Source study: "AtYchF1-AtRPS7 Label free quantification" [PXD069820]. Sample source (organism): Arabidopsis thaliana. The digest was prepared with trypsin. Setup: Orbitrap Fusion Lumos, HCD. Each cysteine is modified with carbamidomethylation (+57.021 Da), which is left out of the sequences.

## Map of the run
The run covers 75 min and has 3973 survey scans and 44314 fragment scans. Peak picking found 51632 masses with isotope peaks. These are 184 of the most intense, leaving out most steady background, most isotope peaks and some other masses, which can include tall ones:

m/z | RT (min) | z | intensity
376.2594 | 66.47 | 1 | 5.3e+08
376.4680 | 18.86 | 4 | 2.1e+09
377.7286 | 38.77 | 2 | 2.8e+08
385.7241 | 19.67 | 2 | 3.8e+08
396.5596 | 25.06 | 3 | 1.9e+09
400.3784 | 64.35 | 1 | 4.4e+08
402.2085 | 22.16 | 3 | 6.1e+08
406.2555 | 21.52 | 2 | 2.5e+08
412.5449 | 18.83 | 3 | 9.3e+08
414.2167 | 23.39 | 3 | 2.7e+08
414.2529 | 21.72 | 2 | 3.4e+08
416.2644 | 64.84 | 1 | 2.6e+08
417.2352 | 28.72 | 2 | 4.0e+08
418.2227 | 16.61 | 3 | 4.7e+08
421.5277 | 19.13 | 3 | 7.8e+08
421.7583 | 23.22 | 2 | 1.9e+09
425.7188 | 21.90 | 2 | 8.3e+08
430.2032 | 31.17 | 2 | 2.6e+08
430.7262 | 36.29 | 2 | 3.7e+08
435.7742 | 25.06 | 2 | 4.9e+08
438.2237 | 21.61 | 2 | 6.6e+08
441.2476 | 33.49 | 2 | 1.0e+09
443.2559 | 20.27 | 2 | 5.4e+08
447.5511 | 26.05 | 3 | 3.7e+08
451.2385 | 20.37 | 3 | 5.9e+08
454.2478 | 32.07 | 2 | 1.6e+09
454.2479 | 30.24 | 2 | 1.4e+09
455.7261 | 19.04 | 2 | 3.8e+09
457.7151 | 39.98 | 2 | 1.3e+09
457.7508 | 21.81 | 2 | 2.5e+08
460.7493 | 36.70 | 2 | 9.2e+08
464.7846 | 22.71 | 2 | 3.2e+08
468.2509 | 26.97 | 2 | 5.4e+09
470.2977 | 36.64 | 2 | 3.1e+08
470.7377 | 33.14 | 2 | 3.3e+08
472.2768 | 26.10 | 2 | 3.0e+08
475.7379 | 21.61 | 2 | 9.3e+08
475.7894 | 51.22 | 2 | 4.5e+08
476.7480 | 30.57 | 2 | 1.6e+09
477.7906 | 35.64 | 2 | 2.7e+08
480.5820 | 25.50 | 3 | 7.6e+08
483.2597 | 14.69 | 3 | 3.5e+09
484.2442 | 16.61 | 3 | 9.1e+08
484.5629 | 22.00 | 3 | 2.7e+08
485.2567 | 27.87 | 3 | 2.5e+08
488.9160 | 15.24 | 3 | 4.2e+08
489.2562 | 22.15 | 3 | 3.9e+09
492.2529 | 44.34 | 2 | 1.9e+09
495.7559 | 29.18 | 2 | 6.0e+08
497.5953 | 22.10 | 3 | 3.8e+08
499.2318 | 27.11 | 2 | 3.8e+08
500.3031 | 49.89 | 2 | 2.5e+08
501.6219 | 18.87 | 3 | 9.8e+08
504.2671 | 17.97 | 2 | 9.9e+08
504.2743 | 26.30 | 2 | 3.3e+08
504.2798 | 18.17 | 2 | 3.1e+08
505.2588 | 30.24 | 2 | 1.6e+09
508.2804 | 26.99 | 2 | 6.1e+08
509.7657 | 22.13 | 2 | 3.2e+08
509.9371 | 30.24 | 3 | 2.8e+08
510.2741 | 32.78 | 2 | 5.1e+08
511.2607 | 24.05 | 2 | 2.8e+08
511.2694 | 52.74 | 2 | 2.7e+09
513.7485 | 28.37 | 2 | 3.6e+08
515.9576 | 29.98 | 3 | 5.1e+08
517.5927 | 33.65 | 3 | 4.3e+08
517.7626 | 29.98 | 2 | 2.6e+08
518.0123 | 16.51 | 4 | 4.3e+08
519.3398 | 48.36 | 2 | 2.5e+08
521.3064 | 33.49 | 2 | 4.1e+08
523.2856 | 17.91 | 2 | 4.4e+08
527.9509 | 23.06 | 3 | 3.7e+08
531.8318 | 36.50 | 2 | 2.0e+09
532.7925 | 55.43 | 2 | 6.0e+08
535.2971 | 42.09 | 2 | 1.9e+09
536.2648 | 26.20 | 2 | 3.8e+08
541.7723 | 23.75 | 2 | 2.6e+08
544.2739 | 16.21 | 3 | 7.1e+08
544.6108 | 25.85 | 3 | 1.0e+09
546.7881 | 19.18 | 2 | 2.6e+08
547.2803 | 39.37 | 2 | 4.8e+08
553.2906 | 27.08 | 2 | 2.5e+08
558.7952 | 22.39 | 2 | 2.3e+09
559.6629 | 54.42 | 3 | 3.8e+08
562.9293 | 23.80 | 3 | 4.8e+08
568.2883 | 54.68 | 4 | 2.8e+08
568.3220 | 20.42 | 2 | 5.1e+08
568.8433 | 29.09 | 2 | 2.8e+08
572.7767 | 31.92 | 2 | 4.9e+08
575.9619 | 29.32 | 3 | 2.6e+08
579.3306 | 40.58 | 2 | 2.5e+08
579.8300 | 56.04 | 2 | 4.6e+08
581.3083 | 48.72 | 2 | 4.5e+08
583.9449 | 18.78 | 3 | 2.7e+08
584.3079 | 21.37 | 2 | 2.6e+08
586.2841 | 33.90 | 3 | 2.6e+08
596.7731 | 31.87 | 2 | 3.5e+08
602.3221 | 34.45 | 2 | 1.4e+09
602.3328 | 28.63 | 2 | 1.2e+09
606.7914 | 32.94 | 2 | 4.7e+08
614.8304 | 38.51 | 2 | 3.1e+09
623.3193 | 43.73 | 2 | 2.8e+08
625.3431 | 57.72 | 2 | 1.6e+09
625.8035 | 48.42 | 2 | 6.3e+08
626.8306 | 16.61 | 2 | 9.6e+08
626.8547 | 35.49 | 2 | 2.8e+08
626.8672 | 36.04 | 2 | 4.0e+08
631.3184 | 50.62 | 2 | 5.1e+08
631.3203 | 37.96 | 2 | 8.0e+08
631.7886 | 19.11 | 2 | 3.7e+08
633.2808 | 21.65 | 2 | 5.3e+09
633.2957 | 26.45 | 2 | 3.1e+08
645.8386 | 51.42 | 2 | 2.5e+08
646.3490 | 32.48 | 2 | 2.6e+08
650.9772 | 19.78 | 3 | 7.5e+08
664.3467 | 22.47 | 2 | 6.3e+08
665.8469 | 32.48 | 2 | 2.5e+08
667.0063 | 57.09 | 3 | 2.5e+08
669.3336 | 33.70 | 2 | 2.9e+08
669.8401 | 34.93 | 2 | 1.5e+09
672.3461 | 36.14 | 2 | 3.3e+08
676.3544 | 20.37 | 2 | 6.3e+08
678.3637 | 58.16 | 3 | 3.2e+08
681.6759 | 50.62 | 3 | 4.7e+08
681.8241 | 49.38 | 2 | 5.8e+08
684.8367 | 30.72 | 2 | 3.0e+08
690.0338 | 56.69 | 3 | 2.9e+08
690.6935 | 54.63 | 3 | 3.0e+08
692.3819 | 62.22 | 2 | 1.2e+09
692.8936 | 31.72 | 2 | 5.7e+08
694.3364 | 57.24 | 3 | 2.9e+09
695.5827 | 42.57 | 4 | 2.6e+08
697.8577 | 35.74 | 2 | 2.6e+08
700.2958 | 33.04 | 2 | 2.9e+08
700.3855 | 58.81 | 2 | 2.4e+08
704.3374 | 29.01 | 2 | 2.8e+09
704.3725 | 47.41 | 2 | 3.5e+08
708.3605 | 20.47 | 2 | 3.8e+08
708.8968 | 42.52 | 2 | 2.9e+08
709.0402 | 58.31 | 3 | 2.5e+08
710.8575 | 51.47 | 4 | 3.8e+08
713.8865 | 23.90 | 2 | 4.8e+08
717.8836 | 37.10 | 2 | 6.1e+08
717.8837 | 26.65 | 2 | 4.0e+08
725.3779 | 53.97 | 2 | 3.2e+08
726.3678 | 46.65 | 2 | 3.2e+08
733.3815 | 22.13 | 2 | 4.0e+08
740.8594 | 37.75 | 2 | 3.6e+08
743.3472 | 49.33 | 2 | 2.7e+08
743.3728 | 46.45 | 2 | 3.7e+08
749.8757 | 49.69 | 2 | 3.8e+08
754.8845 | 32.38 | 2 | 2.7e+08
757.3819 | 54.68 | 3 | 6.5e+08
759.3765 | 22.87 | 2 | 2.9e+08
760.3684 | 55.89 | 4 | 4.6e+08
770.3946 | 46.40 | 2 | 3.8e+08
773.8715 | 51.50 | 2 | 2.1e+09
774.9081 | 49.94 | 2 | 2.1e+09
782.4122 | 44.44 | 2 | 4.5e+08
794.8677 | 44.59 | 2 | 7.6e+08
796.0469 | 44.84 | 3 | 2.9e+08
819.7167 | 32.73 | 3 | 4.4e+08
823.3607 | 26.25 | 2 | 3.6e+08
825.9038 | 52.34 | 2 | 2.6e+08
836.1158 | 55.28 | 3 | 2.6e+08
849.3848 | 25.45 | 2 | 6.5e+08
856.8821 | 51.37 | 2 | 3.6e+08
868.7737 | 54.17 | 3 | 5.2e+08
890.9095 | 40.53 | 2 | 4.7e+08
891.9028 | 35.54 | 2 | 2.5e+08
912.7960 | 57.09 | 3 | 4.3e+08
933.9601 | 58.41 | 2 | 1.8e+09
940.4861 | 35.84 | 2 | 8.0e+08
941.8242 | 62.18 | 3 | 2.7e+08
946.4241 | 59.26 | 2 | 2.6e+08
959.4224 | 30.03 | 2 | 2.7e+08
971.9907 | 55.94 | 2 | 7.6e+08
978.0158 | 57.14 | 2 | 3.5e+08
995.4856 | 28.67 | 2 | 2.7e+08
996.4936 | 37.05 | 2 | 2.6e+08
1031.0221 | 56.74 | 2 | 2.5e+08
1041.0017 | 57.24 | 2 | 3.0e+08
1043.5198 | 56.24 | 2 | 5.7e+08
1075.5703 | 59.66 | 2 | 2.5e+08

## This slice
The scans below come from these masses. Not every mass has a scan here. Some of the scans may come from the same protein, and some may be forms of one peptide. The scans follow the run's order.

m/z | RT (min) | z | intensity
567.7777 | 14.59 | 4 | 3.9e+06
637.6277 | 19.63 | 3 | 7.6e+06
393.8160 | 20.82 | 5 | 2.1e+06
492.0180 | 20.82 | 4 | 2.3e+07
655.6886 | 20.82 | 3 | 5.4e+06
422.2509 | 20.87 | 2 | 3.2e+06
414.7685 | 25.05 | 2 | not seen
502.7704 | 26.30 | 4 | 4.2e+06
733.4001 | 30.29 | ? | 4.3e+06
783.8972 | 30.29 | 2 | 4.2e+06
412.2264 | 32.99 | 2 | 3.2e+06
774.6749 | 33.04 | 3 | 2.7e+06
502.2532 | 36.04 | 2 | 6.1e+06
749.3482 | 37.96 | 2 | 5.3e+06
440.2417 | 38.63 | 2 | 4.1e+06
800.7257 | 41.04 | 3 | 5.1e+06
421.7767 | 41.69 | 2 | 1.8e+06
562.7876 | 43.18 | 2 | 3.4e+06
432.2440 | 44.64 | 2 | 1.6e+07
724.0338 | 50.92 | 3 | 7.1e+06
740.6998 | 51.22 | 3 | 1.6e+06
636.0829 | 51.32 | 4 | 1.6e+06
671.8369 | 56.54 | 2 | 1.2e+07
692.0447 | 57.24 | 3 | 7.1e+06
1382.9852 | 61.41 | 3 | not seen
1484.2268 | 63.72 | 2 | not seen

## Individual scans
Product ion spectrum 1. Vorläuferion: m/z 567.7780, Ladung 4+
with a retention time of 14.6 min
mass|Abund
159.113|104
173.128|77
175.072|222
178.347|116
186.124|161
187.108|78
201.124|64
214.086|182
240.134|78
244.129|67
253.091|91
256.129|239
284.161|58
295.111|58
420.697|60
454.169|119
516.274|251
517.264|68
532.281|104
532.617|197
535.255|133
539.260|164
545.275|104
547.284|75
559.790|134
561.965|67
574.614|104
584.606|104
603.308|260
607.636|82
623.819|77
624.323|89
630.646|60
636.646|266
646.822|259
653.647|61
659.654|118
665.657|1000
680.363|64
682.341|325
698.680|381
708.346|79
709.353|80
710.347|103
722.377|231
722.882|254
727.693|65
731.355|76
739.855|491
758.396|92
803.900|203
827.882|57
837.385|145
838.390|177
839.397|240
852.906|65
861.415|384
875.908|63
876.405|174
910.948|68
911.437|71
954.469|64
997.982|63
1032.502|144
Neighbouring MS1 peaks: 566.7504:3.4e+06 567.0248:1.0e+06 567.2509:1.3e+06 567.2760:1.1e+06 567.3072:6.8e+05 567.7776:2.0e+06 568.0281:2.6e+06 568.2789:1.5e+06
Peptide call: SSVSSVDKDASSSPSQYQRPR (secure)
Source protein: Beta-ketoacyl-[acyl-carrier-protein] synthase III, chloroplastic (At1g62640, P49243)
Annotation:
m/z 159.113: internal SV-CO
m/z 175.072: b2
m/z 187.108: internal SV
m/z 244.129: internal DK
m/z 256.129: b3-H2O
m/z 516.274: y8++
m/z 559.790: y9++
m/z 574.614: y15+++
m/z 603.308: y10++
m/z 607.636: y16+++
m/z 636.646: y17+++
m/z 646.822: y11++
m/z 665.657: y18+++
m/z 682.341: y12++
m/z 698.680: y19+++
m/z 727.693: y20+++
m/z 739.855: y13++
m/z 803.900: y14++
m/z 852.906: y15-NH3++
m/z 861.415: y15++
m/z 910.948: y16++
m/z 954.469: y17++
m/z 997.982: y18++

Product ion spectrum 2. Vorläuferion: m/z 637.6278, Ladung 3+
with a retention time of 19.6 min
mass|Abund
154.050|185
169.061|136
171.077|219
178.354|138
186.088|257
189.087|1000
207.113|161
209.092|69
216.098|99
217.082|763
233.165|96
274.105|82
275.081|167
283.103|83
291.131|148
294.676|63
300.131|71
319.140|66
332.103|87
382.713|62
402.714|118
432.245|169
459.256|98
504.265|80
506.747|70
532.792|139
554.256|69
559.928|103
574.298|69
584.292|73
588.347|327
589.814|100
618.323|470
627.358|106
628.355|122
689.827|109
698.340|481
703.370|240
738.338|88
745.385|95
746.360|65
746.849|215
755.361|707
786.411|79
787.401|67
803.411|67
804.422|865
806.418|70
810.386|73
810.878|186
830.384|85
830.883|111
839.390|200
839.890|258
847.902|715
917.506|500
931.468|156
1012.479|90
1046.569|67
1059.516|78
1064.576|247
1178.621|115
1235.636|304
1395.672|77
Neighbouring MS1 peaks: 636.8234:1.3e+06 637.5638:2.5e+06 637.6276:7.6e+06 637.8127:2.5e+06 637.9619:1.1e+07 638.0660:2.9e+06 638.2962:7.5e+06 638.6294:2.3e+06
Peptide call: SEGQNCGNFLTDRPSTK (secure)
Source protein: Protein SPIRAL1-like 3 (SP1L3, Q9S7P8)
Annotation:
m/z 186.088: internal GQ
m/z 189.087: a2
m/z 217.082: b2
m/z 274.105: b3
m/z 275.081: internal NC
m/z 294.676: y5++
m/z 300.131: internal GQN
m/z 319.140: internal GNF
m/z 332.103: internal NCG
m/z 402.714: y7++
m/z 432.245: y4
m/z 459.256: y8++
m/z 532.792: y9++
m/z 588.347: y5
m/z 589.814: y10++
m/z 618.323: y11++
m/z 689.827: y12-NH3++
m/z 698.340: y12++
m/z 703.370: y6
m/z 746.360: y13-H2O++
m/z 746.849: y13-NH3++
m/z 755.361: y13++
m/z 786.411: y7-H2O
m/z 787.401: y7-NH3
m/z 804.422: y7
m/z 810.386: y14-H2O++
m/z 810.878: y14-NH3++
m/z 839.390: y15-NH3++
m/z 839.890: y15-NH3++ isotope
m/z 847.902: y15++
m/z 917.506: y8
m/z 1046.569: y9-H2O
m/z 1064.576: y9
m/z 1178.621: y10
m/z 1235.636: y11
m/z 1395.672: y12

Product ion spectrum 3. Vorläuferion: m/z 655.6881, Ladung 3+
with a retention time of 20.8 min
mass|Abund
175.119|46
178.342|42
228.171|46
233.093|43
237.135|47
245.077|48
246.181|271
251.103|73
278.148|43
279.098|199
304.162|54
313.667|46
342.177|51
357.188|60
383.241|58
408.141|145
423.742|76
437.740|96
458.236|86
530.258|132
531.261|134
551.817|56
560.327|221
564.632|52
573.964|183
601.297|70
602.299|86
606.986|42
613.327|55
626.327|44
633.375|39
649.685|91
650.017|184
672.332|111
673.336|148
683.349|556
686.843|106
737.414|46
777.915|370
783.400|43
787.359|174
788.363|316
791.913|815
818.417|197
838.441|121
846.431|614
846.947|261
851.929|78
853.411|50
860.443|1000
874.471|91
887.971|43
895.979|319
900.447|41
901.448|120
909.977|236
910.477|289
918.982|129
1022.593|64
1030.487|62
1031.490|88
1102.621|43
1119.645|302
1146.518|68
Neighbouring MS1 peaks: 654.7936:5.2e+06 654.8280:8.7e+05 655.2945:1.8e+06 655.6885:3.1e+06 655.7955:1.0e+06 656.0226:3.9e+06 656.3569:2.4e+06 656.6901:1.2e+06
Peptide call: RAETPAGYPCIRPIHVK (secure)
Source protein: Germin-like protein subfamily 3 member 1 (GLP1, P94040)
Annotation:
m/z 228.171: y2-H2O
m/z 237.135: internal HV
m/z 246.181: y2
m/z 278.148: b5++
m/z 313.667: b6++
m/z 342.177: b7++
m/z 357.188: b3
m/z 383.241: y3
m/z 458.236: b4
m/z 551.817: y9-NH3++
m/z 560.327: y9++
m/z 626.327: b6
m/z 649.685: precursor-H2O+++
m/z 650.017: precursor-NH3+++
m/z 683.349: b7
m/z 686.843: b12++
m/z 737.414: internal PCIRPI
m/z 783.400: b14-NH3++
m/z 791.913: b14++
m/z 851.929: b15-NH3++
m/z 860.443: b15++
m/z 895.979: y16-H2O++
m/z 909.977: b16++
m/z 910.477: b16++ isotope
m/z 1022.593: y8
m/z 1102.621: y9-NH3
m/z 1119.645: y9
Probably co-isolated: YDEIDAAPEER [z=2] - y1 175.119, b2 279.098, y2 304.162, b3 408.141, y4 530.258, y5 601.297, y6 672.332, y7 787.359, y8 900.447

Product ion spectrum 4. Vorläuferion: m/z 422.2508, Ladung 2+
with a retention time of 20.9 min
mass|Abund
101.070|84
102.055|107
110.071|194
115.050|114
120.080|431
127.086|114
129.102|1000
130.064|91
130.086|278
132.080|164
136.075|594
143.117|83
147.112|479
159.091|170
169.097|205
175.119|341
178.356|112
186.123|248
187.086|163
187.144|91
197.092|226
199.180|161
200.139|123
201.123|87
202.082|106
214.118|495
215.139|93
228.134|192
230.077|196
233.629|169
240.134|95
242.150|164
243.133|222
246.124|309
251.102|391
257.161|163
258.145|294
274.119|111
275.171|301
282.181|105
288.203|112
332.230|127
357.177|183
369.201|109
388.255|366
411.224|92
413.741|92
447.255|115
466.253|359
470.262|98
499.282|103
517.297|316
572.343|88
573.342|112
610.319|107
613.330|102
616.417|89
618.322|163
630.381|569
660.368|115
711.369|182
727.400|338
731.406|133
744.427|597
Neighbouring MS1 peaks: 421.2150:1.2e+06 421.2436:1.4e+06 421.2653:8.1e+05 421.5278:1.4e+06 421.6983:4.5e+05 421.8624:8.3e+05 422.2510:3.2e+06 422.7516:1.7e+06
Peptide call: VNLELQK (secure)
Source protein: Glutamate dehydrogenase 2 (GDH2, Q38946)
Annotation:
m/z 101.070: Imm-Q
m/z 102.055: Imm-E
m/z 129.102: y1-H2O
m/z 130.086: y1-NH3
m/z 147.112: y1
m/z 186.123: a2
m/z 197.092: b2-NH3
m/z 214.118: b2
m/z 257.161: y2-H2O
m/z 258.145: y2-NH3
m/z 275.171: y2
m/z 357.177: internal NLE
m/z 388.255: y3
m/z 413.741: precursor-NH3++
m/z 470.262: internal NLEL
m/z 499.282: y4-H2O
m/z 517.297: y4
m/z 630.381: y5
m/z 727.400: y6-NH3
m/z 744.427: y6

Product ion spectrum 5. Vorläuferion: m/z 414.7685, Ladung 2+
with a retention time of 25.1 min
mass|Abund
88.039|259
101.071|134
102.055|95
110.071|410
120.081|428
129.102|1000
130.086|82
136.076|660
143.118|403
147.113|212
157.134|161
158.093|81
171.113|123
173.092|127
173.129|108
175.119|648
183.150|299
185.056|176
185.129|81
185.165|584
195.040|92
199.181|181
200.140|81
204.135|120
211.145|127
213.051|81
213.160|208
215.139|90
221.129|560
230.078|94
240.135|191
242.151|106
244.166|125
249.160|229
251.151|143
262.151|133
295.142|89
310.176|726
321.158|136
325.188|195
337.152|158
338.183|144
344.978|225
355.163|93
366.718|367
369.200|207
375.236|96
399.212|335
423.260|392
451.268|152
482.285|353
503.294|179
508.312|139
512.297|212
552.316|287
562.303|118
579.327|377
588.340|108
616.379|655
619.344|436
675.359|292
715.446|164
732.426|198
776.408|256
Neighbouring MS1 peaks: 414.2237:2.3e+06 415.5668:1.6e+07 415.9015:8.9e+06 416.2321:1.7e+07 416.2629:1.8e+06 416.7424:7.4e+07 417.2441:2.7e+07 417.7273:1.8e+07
Peptide call: IVLQSIR (probable)
Source protein: 3-hydroxyisobutyryl-CoA hydrolase-like protein 5 (At1g06550, Q9SHJ8)
Annotation:
m/z 101.071: Imm-Q
m/z 158.093: y1-NH3
m/z 175.119: y1
m/z 185.165: a2
m/z 213.160: b2
m/z 375.236: y3
m/z 503.294: y4
m/z 616.379: y5
m/z 715.446: y6
Probably co-isolated: IAEKPLNLTYIHSR [z=4] - b2 185.129, y2 262.151, y3 399.212, y4 512.297, y5 675.359, y6 776.408

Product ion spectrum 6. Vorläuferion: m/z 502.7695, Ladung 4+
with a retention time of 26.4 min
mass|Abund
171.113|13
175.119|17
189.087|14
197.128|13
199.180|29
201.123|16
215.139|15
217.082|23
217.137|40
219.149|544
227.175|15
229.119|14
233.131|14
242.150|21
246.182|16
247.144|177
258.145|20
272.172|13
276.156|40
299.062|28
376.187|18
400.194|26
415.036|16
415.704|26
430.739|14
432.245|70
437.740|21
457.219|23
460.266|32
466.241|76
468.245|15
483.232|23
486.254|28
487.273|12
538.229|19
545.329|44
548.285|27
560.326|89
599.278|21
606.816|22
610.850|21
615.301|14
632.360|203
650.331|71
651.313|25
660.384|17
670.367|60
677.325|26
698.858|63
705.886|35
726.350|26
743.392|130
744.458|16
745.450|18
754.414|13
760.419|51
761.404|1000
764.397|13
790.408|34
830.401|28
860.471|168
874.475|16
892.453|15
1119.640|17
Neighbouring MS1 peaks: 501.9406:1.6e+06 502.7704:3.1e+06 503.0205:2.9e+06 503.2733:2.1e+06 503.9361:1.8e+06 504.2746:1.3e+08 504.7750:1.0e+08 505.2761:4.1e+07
Peptide call: (carb)-RAETPAGYPCIRPIHVK (outside chance)
Source protein: Germin-like protein subfamily 3 member 1 (GLP1, P94040), if the peptide is right
Annotation:
m/z 246.182: y2
m/z 400.194: b3
m/z 483.232: b4-H2O
m/z 560.326: y9++
m/z 651.313: b6-H2O
m/z 670.367: y11++
m/z 705.886: y12++
m/z 726.350: b7
m/z 754.414: y13++
m/z 1119.640: y9

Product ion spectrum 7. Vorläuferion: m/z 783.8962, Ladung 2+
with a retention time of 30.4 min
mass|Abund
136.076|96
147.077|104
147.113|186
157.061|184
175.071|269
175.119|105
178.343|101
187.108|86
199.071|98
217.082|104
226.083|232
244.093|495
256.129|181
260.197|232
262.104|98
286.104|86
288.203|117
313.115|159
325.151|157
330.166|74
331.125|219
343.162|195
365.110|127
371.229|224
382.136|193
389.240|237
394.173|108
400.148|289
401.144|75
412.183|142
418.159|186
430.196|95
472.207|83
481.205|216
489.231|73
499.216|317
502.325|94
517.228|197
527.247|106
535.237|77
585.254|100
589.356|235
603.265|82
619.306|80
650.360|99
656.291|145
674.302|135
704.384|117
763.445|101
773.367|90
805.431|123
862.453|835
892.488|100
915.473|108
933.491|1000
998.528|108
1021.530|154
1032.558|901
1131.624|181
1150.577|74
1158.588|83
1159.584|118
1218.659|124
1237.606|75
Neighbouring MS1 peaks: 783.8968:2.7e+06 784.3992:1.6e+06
Peptide call: SSSSSVVAGTDSIEIK (secure)
Source protein: Phosphoglucomutase, chloroplastic (PGMP, Q9SCY0)
Annotation:
m/z 147.077: a2
m/z 147.113: y1
m/z 157.061: b2-H2O
m/z 175.071: b2
m/z 187.108: internal SV
m/z 199.071: internal TD-H2O
m/z 217.082: internal TD
m/z 244.093: b3-H2O
m/z 260.197: y2
m/z 262.104: b3
m/z 330.166: internal SIE
m/z 331.125: b4-H2O
m/z 371.229: y3-H2O
m/z 389.240: y3
m/z 418.159: b5-H2O
m/z 502.325: y4
m/z 517.228: b6-H2O
m/z 535.237: b6
m/z 589.356: y5
m/z 704.384: y6
m/z 805.431: y7
m/z 862.453: y8
m/z 915.473: y9-H2O
m/z 933.491: y9
m/z 1032.558: y10
m/z 1131.624: y11
m/z 1218.659: y12

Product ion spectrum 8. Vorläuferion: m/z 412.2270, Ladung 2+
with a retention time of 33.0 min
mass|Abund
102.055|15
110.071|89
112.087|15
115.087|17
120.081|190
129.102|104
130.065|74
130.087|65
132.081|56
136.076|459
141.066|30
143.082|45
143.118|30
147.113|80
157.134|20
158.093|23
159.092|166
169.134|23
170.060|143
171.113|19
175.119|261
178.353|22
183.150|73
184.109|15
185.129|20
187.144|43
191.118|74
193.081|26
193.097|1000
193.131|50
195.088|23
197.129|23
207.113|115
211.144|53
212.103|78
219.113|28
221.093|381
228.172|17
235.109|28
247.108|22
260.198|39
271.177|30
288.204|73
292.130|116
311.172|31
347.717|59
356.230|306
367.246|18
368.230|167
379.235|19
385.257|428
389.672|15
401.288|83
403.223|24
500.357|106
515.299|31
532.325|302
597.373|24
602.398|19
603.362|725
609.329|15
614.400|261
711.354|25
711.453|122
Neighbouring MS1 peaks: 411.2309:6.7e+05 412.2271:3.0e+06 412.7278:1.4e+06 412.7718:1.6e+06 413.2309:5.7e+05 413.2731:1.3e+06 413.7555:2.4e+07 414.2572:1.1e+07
Peptide call: GYAFPLR (secure)
Source protein: Soluble inorganic pyrophosphatase 2 (PPA2, P21216)
Annotation:
m/z 112.087: Imm-R-NH3
m/z 120.081: Imm-F
m/z 136.076: Imm-Y
m/z 158.093: y1-NH3
m/z 175.119: y1
m/z 183.150: internal PL-CO
m/z 191.118: internal AF-CO
m/z 193.097: a2
m/z 207.113: internal YA-CO
m/z 211.144: internal PL
m/z 219.113: internal AF
m/z 221.093: b2
m/z 235.109: internal YA
m/z 271.177: y2-NH3
m/z 288.204: y2
m/z 292.130: b3
m/z 367.246: y3-H2O
m/z 368.230: y3-NH3
m/z 385.257: y3
m/z 403.223: precursor-H2O++
m/z 515.299: y4-NH3
m/z 532.325: y4
m/z 603.362: y5

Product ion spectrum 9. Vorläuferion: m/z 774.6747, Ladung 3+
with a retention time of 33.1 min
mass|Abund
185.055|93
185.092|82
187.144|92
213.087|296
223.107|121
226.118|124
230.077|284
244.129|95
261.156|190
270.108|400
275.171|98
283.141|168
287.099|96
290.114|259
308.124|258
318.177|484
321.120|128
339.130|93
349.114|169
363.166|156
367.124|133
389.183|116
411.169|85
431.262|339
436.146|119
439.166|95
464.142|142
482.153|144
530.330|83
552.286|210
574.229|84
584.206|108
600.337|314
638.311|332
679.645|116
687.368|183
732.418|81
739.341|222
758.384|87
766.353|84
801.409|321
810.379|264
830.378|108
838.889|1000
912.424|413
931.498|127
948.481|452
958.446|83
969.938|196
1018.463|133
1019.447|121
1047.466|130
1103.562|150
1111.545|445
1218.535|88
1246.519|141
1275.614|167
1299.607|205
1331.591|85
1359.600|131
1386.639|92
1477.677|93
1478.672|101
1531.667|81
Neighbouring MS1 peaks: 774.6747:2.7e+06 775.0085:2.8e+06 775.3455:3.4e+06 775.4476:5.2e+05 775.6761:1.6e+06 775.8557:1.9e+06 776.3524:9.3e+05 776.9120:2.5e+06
Peptide call: DNGPDFGAASDGDGDRNMVLGNK (secure)
Source protein: Phosphoglucomutase, chloroplastic (PGMP, Q9SCY0)
Annotation:
m/z 185.092: internal PD-CO
m/z 213.087: internal PD
m/z 230.077: b2
m/z 244.129: y2-NH3
m/z 261.156: y2
m/z 270.108: internal GPD
m/z 287.099: b3
m/z 318.177: y3
m/z 367.124: b4-NH3
m/z 431.262: y4
m/z 482.153: b5-NH3
m/z 530.330: y5
m/z 552.286: y10++
m/z 638.311: y12++
m/z 739.341: y14++
m/z 758.384: y7-NH3
m/z 766.353: y15-NH3++
m/z 810.379: y16++
m/z 830.378: y17-NH3++
m/z 838.889: y17++
m/z 912.424: y18++
m/z 969.938: y19++
m/z 1018.463: y20++
m/z 1103.562: y10
m/z 1275.614: y12
m/z 1477.677: y14
m/z 1478.672: y14 isotope
m/z 1531.667: y15-NH3
Probably co-isolated: YSGMYFNSPEVQK [z=2] - y2 275.171, b3 308.124, b4 439.166, y5 600.337, y6 687.368, y7 801.409, y8 948.481, y9 1111.545, y11 1299.607, y12 1386.639

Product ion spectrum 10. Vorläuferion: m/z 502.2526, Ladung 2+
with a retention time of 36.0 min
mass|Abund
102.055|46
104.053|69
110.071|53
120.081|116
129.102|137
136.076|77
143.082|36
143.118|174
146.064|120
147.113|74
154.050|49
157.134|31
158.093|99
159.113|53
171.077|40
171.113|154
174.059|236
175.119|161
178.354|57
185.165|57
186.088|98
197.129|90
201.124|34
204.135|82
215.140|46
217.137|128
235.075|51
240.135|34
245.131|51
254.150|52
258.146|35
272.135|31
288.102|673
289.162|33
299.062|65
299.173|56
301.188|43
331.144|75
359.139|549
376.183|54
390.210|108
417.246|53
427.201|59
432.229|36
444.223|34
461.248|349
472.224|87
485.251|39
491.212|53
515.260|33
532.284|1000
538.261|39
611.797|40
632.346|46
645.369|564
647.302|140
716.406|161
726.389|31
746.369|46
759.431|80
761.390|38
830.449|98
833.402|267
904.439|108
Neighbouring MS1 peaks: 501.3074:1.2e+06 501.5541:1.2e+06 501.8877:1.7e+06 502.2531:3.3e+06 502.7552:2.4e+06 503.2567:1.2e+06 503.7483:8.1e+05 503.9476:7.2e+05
Peptide call: (ac)-MNALAATNR (secure)
Source protein: Glutamate dehydrogenase 2 (GDH2, Q38946) (or a close relative)
Annotation:
m/z 104.053: Imm-M
m/z 143.082: internal AA
m/z 146.064: a1
m/z 158.093: y1-NH3
m/z 174.059: b1
m/z 175.119: y1
m/z 186.088: internal NA
m/z 272.135: y2-NH3
m/z 288.102: b2
m/z 289.162: y2
m/z 299.173: internal NAL
m/z 331.144: a3
m/z 359.139: b3
m/z 390.210: y3
m/z 444.223: y4-NH3
m/z 461.248: y4
m/z 472.224: b4
m/z 515.260: y5-NH3
m/z 532.284: y5
m/z 645.369: y6
m/z 716.406: y7
m/z 830.449: y8

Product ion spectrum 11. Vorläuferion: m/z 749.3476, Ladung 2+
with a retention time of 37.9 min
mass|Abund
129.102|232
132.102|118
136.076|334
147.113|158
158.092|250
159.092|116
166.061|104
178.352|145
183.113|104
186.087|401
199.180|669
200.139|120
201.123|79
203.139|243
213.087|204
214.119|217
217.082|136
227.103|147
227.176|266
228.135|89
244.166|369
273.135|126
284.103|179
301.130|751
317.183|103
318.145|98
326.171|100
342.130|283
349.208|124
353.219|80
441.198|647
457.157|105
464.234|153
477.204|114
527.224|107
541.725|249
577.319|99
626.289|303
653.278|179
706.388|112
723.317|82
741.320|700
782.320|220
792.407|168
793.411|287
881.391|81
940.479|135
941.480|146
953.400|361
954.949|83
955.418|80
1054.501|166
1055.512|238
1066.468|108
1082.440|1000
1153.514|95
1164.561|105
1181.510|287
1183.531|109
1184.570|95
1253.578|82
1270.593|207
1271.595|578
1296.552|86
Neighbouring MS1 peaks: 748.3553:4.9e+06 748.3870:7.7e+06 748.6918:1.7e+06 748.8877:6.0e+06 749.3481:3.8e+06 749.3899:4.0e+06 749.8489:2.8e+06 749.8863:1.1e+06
Peptide call: YHPEVDPDEVNAL (secure)
Source protein: Glutamate dehydrogenase 2 (GDH2, Q38946) (or a close relative)
Annotation:
m/z 132.102: y1
m/z 136.076: Imm-Y
m/z 203.139: y2
m/z 273.135: a2
m/z 301.130: b2
m/z 317.183: y3
m/z 326.171: internal PEV
m/z 342.130: internal PDE
m/z 441.198: internal PEVD
m/z 457.157: internal DPDE
m/z 477.204: b8++
m/z 527.224: b4
m/z 541.725: b9++
m/z 626.289: b5
m/z 653.278: internal PEVDPD
m/z 741.320: b6
m/z 953.400: b8
m/z 1082.440: b9
m/z 1153.514: a10
m/z 1181.510: b10

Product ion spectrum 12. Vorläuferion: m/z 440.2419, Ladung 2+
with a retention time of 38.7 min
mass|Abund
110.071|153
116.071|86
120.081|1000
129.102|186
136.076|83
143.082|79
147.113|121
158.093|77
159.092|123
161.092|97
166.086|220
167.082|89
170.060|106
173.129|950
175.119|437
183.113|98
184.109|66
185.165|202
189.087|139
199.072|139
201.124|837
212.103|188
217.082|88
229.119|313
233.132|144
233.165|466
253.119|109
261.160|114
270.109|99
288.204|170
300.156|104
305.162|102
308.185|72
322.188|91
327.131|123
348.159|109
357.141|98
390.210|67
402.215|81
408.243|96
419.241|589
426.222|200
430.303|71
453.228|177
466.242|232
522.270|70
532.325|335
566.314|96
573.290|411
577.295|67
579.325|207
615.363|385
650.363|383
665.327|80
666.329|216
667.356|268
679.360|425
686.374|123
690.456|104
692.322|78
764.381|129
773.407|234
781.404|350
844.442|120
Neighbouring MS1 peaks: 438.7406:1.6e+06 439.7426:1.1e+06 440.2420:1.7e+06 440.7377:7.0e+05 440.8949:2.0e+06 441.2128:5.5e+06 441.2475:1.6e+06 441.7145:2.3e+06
Peptide call: SLM(ox)IPFR (secure)
Source protein: Glutamate dehydrogenase 2 (GDH2, Q38946)
Annotation:
m/z 120.081: Imm-F
m/z 158.093: y1-NH3
m/z 173.129: a2
m/z 175.119: y1
m/z 183.113: b2-H2O
m/z 201.124: b2
m/z 305.162: y2-NH3
m/z 322.188: y2
m/z 348.159: b3
m/z 402.215: y3-NH3
m/z 408.243: precursor-CH4SO++
m/z 419.241: y3
m/z 532.325: y4
m/z 615.363: y5-CH4SO
m/z 679.360: y5
Probably co-isolated: FIDTASIFGHGR [z=3] - b2 261.160, y4 426.222, y5 573.290, y6 686.374, y7 773.407, y8 844.442

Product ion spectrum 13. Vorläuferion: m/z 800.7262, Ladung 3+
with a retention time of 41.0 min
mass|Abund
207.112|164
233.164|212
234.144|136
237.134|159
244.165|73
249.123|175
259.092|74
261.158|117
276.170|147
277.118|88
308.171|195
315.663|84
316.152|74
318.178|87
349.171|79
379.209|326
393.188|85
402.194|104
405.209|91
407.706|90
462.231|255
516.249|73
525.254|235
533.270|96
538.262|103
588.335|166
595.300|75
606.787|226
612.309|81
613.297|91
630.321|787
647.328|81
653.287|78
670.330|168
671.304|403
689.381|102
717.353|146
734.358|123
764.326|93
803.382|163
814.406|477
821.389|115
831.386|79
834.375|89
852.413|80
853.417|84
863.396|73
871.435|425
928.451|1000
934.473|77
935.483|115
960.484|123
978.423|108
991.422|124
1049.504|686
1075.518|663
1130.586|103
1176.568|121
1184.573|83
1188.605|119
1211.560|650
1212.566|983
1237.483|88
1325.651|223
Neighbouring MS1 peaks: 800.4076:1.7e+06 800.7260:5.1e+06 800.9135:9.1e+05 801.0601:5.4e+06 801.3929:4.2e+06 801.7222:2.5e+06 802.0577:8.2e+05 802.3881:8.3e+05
Peptide call: VHAAPGGGSSLDYLFGGPSPAGSGNK (secure)
Source protein: Protein SPIRAL1-like 3 (SP1L3, Q9S7P8)
Annotation:
m/z 237.134: b2
m/z 261.158: y2
m/z 308.171: b3
m/z 315.663: y7++
m/z 316.152: internal SLD
m/z 318.178: y3
m/z 379.209: b4
m/z 402.194: b10-H2O++
m/z 405.209: y4
m/z 407.706: y9++
m/z 462.231: y5
m/z 525.254: b12++
m/z 533.270: y6
m/z 538.262: y12++
m/z 606.787: b13++
m/z 612.309: y7-H2O
m/z 613.297: y7-NH3
m/z 630.321: y7
m/z 647.328: b8
m/z 717.353: y8
m/z 734.358: b9
m/z 803.382: b10-H2O
m/z 814.406: y9
m/z 821.389: b10
m/z 853.417: y10-H2O
m/z 871.435: y10
m/z 928.451: y11
m/z 934.473: b11
m/z 1049.504: b12
m/z 1075.518: y12
m/z 1184.573: a13
m/z 1188.605: y13
m/z 1212.566: b13
m/z 1325.651: b14

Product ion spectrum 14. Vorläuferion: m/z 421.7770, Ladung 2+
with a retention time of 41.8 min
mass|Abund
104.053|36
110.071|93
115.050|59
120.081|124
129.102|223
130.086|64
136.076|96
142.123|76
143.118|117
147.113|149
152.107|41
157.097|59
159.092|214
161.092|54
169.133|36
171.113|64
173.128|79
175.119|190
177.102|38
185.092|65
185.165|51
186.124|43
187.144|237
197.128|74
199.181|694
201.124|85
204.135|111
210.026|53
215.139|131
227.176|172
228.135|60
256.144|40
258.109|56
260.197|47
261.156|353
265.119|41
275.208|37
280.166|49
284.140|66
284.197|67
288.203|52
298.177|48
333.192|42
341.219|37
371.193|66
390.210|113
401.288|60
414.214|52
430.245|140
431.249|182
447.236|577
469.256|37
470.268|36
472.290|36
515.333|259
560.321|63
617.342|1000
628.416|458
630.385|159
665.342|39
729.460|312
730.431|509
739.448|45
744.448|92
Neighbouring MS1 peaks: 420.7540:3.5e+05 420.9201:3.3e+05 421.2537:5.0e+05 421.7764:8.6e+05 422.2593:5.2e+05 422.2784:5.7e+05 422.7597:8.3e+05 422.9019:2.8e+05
Peptide call: LTLNILR (secure)
Source protein: 3-hydroxyisobutyryl-CoA hydrolase-like protein 5 (At1g06550, Q9SHJ8)
Annotation:
m/z 175.119: y1
m/z 187.144: a2
m/z 197.128: b2-H2O
m/z 215.139: b2
m/z 288.203: y2
m/z 341.219: internal LNI
m/z 401.288: y3
m/z 515.333: y4
m/z 628.416: y5
m/z 729.460: y6

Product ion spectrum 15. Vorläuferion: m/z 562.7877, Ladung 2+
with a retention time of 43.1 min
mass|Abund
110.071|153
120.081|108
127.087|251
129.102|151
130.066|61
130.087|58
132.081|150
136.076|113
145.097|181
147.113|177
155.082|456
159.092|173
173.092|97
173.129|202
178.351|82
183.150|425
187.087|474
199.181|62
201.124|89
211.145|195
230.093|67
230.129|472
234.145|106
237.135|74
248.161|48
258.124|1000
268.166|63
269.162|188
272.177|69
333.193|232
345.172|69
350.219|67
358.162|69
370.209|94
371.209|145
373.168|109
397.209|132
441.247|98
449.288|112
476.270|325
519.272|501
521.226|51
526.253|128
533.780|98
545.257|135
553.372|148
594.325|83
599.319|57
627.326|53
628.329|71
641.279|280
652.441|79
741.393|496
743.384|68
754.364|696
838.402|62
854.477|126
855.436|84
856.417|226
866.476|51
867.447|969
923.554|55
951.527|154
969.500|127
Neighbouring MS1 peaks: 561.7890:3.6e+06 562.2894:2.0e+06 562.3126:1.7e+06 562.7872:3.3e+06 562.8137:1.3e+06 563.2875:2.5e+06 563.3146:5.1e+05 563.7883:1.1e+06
Peptide call: AWILDEYSK (secure)
Source protein: Glutamate dehydrogenase 2 (GDH2, Q38946) (or a close relative)
Annotation:
m/z 129.102: y1-H2O
m/z 130.087: y1-NH3
m/z 136.076: Imm-Y
m/z 147.113: y1
m/z 159.092: Imm-W
m/z 230.129: a2
m/z 234.145: y2
m/z 258.124: b2
m/z 358.162: internal LDE
m/z 371.209: b3
m/z 397.209: y3
m/z 521.226: internal LDEY
m/z 526.253: y4
m/z 599.319: b5
m/z 641.279: y5
m/z 754.364: y6
m/z 867.447: y7

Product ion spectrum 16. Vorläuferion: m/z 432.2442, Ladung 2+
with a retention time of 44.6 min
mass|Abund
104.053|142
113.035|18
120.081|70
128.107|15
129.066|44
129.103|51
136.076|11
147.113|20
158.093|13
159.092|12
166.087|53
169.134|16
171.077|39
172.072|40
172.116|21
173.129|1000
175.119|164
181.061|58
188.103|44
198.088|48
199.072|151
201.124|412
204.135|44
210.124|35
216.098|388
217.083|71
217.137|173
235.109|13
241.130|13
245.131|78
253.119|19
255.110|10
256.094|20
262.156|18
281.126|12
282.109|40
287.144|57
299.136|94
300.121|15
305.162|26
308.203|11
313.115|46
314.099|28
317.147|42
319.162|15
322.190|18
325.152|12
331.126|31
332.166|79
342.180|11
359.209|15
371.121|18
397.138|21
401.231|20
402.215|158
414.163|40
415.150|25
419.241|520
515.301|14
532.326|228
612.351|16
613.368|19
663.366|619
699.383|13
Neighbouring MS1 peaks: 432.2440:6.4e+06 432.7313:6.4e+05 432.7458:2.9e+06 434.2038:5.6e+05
Relative to scan 12, the neutral mass is about 16.00 Da lighter. Recurring here: scan 12's b2, y1, y2, y3 and y4. Moved by the same mass: scan 12's b3 to 332.166, y5 to 663.366.
Peptide call: SLMIPFR (secure)
Source protein: Glutamate dehydrogenase 2 (GDH2, Q38946)
Annotation:
m/z 104.053: Imm-M
m/z 120.081: Imm-F
m/z 158.093: y1-NH3
m/z 173.129: a2
m/z 175.119: y1
m/z 201.124: b2
m/z 217.137: internal LM-CO
m/z 245.131: internal LM
m/z 305.162: y2-NH3
m/z 322.190: y2
m/z 332.166: b3
m/z 401.231: y3-H2O
m/z 402.215: y3-NH3
m/z 419.241: y3
m/z 515.301: y4-NH3
m/z 532.326: y4
m/z 663.366: y5

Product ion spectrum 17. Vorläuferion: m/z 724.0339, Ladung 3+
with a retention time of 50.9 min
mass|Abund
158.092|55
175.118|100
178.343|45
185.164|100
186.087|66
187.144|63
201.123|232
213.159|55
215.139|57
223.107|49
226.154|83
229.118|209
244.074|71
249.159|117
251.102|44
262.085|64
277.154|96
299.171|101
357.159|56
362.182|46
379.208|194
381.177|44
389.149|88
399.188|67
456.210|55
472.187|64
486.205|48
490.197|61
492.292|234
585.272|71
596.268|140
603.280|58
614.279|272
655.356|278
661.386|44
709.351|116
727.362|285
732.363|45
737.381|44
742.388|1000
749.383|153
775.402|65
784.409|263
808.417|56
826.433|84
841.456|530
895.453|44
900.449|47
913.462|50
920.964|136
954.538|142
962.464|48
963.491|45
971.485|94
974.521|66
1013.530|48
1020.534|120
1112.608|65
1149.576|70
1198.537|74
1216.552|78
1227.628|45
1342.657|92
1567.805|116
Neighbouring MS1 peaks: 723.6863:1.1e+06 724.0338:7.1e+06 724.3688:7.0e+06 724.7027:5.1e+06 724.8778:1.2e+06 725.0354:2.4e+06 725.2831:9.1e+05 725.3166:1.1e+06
Peptide call: VECTIPKDDGTLVSYIGFR (secure)
Source protein: Glutamate dehydrogenase 2 (GDH2, Q38946)
Annotation:
m/z 158.092: y1-NH3
m/z 175.118: y1
m/z 185.164: internal LV-CO
m/z 187.144: internal TI-CO
m/z 201.123: a2
m/z 213.159: internal LV
m/z 215.139: internal TI
m/z 223.107: internal SY-CO
m/z 226.154: internal PK
m/z 229.118: b2
m/z 244.074: internal CT-H2O
m/z 249.159: internal YI-CO
m/z 251.102: internal SY
m/z 262.085: internal CT
m/z 277.154: internal YI
m/z 362.182: y3-NH3
m/z 379.208: y3
m/z 389.149: b3
m/z 456.210: internal PKDD
m/z 472.187: b4-H2O
m/z 490.197: b4
m/z 492.292: y4
m/z 585.272: b5-H2O
m/z 603.280: b5
m/z 614.279: internal PKDDGT
m/z 655.356: y5
m/z 727.362: y13-NH3++
m/z 742.388: y6
m/z 775.402: y14-H2O++
m/z 784.409: y14++
m/z 841.456: y7
m/z 954.538: y8
m/z 971.485: y17++
m/z 1112.608: y10
m/z 1198.537: b11-H2O
m/z 1216.552: b11
m/z 1227.628: y11
m/z 1342.657: y12
m/z 1567.805: y14
Probably co-isolated: NALEGTIPDVFGSK [z=2] - b2 186.087, b3 299.171, y7 749.383, y10 1020.534, y11 1149.576

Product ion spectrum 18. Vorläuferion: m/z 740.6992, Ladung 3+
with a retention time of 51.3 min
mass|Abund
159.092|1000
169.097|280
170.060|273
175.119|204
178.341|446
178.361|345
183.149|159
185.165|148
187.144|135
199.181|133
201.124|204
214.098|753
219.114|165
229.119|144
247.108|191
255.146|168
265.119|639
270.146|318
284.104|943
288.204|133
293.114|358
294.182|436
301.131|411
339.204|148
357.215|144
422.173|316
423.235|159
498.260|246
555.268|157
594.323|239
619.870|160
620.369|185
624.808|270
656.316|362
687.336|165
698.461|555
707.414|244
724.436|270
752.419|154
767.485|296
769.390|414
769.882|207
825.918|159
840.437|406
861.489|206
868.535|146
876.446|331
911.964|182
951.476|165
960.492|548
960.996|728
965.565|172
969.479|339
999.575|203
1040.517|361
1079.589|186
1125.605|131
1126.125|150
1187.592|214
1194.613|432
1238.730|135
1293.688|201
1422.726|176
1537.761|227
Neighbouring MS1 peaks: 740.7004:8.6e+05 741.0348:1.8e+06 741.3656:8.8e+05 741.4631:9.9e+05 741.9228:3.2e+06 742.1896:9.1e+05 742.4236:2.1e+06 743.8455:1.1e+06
Peptide call: WNPATLDEVDDEKINSVFK (secure)
Source protein: 3-hydroxyisobutyryl-CoA hydrolase-like protein 5 (At1g06550, Q9SHJ8)
Annotation:
m/z 159.092: Imm-W
m/z 270.146: internal PAT
m/z 284.104: b2-NH3
m/z 294.182: y2
m/z 301.131: b2
m/z 498.260: internal PATLD
m/z 594.323: y5
m/z 707.414: y6
m/z 769.390: y13++
m/z 825.918: y14++
m/z 876.446: y15++
m/z 911.964: y16++
m/z 951.476: y17-H2O++
m/z 960.492: y17++
m/z 960.996: y17++ isotope
m/z 1079.589: y9
m/z 1194.613: y10
m/z 1293.688: y11
m/z 1422.726: y12
m/z 1537.761: y13

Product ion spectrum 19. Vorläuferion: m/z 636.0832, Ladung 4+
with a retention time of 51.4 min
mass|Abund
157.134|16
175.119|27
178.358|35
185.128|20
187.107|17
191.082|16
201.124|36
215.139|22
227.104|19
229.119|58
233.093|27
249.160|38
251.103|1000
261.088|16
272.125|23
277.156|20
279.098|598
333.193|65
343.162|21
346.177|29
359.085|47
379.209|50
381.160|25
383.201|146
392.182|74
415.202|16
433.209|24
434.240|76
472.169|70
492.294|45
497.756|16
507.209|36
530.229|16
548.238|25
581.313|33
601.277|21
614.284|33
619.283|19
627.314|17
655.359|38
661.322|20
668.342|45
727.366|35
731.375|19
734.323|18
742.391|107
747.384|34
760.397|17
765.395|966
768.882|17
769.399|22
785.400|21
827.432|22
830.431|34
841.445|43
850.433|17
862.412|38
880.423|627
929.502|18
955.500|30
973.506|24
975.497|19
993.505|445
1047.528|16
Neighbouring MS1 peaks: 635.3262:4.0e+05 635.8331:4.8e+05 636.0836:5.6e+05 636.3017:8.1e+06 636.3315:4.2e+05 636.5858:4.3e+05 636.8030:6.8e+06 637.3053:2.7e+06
Peptide call: EIKVECTIPKDDGTLVSYIGFR as its M+1 isotope (probable)
Source protein: Glutamate dehydrogenase 2 (GDH2, Q38946)
Annotation:
m/z 175.119: y1
m/z 215.139: a2
m/z 379.209: y3
m/z 492.294: y4
m/z 655.359: y5
m/z 727.366: y13-NH3++
m/z 742.391: y6
m/z 850.433: b15++
m/z 955.500: b8-H2O
m/z 973.506: b8

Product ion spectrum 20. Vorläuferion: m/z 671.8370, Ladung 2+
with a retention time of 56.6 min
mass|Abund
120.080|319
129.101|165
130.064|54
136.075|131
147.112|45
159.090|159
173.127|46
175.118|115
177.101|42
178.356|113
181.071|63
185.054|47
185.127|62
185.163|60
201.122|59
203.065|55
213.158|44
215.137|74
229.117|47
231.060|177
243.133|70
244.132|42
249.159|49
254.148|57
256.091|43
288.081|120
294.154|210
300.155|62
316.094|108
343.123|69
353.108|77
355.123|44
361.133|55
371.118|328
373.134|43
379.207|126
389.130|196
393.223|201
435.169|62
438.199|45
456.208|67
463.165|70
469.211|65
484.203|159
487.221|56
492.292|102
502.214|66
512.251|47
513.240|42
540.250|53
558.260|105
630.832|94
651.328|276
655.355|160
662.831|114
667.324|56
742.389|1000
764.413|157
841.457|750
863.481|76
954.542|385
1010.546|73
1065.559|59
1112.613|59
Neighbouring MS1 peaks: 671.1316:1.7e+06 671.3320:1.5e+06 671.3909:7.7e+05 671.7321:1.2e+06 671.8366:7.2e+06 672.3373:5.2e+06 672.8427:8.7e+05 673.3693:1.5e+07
Relative to scan 17, the neutral mass is about 827.42 Da lighter. Recurring here: scan 17's y1, y3, y4, y5, y6, y7, y8 and y10. Moved by the same mass: that scan's b11 to 389.130 (b4 here).
Peptide call: DDGTLVSYIGFR (secure)
Source protein: Glutamate dehydrogenase 2 (GDH2, Q38946)
Annotation:
m/z 120.080: Imm-F
m/z 136.075: Imm-Y
m/z 175.118: y1
m/z 185.163: internal LV-CO
m/z 203.065: a2
m/z 213.158: internal LV
m/z 215.137: internal TL
m/z 231.060: b2
m/z 288.081: b3
m/z 361.133: a4
m/z 371.118: b4-H2O
m/z 379.207: y3
m/z 389.130: b4
m/z 484.203: b5-H2O
m/z 492.292: y4
m/z 502.214: b5
m/z 655.355: y5
m/z 662.831: precursor-H2O++
m/z 742.389: y6
m/z 841.457: y7
m/z 954.542: y8
m/z 1112.613: y10

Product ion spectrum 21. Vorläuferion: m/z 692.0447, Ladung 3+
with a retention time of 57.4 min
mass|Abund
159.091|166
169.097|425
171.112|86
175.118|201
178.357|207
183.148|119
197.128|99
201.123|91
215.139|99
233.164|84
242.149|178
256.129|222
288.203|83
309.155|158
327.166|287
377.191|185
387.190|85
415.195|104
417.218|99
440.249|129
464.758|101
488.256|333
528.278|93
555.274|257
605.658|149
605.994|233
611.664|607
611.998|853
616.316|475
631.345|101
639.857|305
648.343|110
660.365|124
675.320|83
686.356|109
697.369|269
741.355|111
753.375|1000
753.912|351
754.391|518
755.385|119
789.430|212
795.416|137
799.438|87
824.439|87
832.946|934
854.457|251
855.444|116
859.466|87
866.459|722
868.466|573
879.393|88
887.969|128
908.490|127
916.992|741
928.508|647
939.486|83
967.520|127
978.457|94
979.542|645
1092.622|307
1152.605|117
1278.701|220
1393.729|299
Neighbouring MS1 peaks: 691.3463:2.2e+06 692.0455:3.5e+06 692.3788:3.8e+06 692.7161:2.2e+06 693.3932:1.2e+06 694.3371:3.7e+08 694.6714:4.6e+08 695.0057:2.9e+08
Peptide call: AGLPASAIDWLLLHQANQR (secure)
Source protein: Beta-ketoacyl-[acyl-carrier-protein] synthase III, chloroplastic (At1g62640, P49243)
Annotation:
m/z 159.091: Imm-W
m/z 169.097: internal PA
m/z 171.112: internal GL
m/z 175.118: y1
m/z 242.149: b3
m/z 256.129: internal PAS
m/z 327.166: internal PASA
m/z 377.191: y6++
m/z 387.190: internal SAID
m/z 415.195: internal IDW
m/z 417.218: y3
m/z 440.249: internal PASAI
m/z 488.256: y4
m/z 528.278: internal IDWL
m/z 555.274: internal PASAID
m/z 611.664: y16+++
m/z 611.998: y16+++ isotope
m/z 616.316: y5
m/z 631.345: y10-NH3++
m/z 639.857: y10++
m/z 697.369: y11++
m/z 753.375: y6
m/z 753.912: y12++
m/z 789.430: y13++
m/z 824.439: y14-NH3++
m/z 832.946: y14++
m/z 859.466: y15-H2O++
m/z 866.459: y7
m/z 868.466: y15++
m/z 916.992: y16++
m/z 979.542: y8
m/z 1092.622: y9
m/z 1278.701: y10
m/z 1393.729: y11

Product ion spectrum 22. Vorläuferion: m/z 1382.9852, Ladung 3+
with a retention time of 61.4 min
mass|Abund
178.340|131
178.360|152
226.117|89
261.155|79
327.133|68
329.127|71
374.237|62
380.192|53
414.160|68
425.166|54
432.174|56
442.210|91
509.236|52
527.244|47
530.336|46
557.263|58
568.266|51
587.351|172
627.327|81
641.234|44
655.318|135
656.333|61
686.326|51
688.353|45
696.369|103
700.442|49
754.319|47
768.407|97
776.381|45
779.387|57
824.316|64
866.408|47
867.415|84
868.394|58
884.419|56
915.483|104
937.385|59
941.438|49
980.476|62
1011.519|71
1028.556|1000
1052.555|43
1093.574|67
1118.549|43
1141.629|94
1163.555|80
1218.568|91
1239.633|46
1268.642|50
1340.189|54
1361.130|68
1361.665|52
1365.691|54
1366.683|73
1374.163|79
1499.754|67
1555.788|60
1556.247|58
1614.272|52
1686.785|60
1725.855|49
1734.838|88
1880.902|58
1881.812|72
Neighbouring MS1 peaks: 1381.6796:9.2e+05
Peptide call: DATGSLNDFNGGDAMNSDELLIHECDVLIPCALGGVLNK as its M+2 isotope (favoured); or DATGSLNDFN(deam)GGDAMNSDELLIHECDVLIPCALGGVLNK as its M+1 isotope (outside chance); or DATGSLNDFNGGDAMN(deam)SDELLIHECDVLIPCALGGVLNK as its M+1 isotope (outside chance)
Source protein: Glutamate dehydrogenase 2 (GDH2, Q38946)
Annotation, assuming the first:
m/z 261.155: y2
m/z 327.133: b4-H2O
m/z 329.127: internal PCA
m/z 374.237: y3
m/z 380.192: internal IHE
m/z 414.160: b5-H2O
m/z 432.174: b5
m/z 442.210: internal IPCA
m/z 527.244: b6-H2O
m/z 530.336: y5
m/z 587.351: y6
m/z 700.442: y7
m/z 1011.519: y10-NH3
m/z 1028.556: y10
m/z 1052.555: y19-NH3++
m/z 1141.629: y11
m/z 1239.633: y22++
m/z 1340.189: y24++
m/z 1734.838: y32-H2O++

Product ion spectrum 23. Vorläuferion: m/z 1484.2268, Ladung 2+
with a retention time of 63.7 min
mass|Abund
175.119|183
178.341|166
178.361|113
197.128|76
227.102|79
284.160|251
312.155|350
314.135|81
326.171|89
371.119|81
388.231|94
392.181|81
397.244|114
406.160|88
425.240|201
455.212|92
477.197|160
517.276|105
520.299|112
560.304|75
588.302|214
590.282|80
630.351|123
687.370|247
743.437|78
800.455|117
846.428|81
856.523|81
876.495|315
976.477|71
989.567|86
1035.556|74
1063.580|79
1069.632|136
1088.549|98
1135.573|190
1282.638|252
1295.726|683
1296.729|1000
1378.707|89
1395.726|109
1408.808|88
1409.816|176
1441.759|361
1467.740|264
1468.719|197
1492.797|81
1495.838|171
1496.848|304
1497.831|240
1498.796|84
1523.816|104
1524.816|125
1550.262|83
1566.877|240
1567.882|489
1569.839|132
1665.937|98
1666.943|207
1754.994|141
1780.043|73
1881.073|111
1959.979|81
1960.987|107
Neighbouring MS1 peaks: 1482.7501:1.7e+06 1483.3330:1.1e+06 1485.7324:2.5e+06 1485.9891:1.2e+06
Peptide call: TICEDSDPMDVLVLMQEPVLTGSFLR as its M+2 isotope (uncertain); or PVLRDM(ox)WAVFLRNCSCQINSTDLR (outside chance)
Source protein: Soluble inorganic pyrophosphatase 2 (PPA2, P21216), if the peptide is right
Annotation, assuming the first:
m/z 175.119: y1
m/z 197.128: b2-H2O
m/z 989.567: y9

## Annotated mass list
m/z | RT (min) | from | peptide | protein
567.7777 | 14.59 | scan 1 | SSVSSVDKDASSSPSQYQRPR | At1g62640
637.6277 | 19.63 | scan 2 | SEGQNCGNFLTDRPSTK | SP1L3
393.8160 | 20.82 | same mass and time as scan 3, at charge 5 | RAETPAGYPCIRPIHVK | GLP1
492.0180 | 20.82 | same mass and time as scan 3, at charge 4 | RAETPAGYPCIRPIHVK | GLP1
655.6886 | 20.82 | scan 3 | RAETPAGYPCIRPIHVK | GLP1
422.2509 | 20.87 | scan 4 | VNLELQK | GDH2
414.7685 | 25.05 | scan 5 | IVLQSIR | At1g06550
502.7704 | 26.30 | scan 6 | (carb)-RAETPAGYPCIRPIHVK (only a guess) | GLP1, if the peptide is right
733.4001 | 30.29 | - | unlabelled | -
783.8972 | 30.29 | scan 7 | SSSSSVVAGTDSIEIK | PGMP
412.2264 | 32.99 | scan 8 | GYAFPLR | PPA2
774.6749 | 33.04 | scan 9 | DNGPDFGAASDGDGDRNMVLGNK | PGMP
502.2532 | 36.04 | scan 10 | (ac)-MNALAATNR | GDH2 (or a close relative)
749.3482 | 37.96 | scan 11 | YHPEVDPDEVNAL | GDH2 (or a close relative)
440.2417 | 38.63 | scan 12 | SLM(ox)IPFR | GDH2
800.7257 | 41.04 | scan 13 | VHAAPGGGSSLDYLFGGPSPAGSGNK | SP1L3
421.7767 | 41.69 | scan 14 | LTLNILR | At1g06550
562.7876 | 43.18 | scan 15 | AWILDEYSK | GDH2 (or a close relative)
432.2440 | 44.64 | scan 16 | SLMIPFR | GDH2
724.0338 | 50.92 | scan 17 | VECTIPKDDGTLVSYIGFR | GDH2
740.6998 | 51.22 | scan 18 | WNPATLDEVDDEKINSVFK | At1g06550
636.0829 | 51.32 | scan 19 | EIKVECTIPKDDGTLVSYIGFR as its M+1 isotope | GDH2
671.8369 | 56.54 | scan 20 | DDGTLVSYIGFR | GDH2
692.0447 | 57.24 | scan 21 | AGLPASAIDWLLLHQANQR | At1g62640
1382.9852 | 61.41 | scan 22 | DATGSLNDFNGGDAMNSDELLIHECDVLIPCALGGVLNK as its M+2 isotope (uncertain) | GDH2
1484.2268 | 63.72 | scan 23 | TICEDSDPMDVLVLMQEPVLTGSFLR as its M+2 isotope (only a guess) | PPA2, if the peptide is right

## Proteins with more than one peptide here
- Scans 1 and 21: 2 peptides of Beta-ketoacyl-[acyl-carrier-protein] synthase III, chloroplastic (At1g62640, P49243). These scans cover residues 44-64 and 317-335 of its 404 residues.
- Scans 2 and 13: 2 peptides of Protein SPIRAL1-like 3 (SP1L3, Q9S7P8). These scans cover residues 80-122 of its 122 residues.
- Scans 4, 10, 11, 12, 15, 16, 17, 19, 20 and 22: 9 peptides of Glutamate dehydrogenase 2 (GDH2, Q38946). These scans cover residues 1-9, 27-55, 71-83, 151-159, 258-296 and 362-368 of its 411 residues. 3 of the peptides could also come from a close relative.
- Scans 5, 14 and 18: 3 peptides of 3-hydroxyisobutyryl-CoA hydrolase-like protein 5 (At1g06550, Q9SHJ8). These scans cover residues 283-289, 306-312 and 336-354 of its 387 residues.
- Scans 7 and 9: 2 peptides of Phosphoglucomutase, chloroplastic (PGMP, Q9SCY0). These scans cover residues 55-70 and 336-358 of its 623 residues.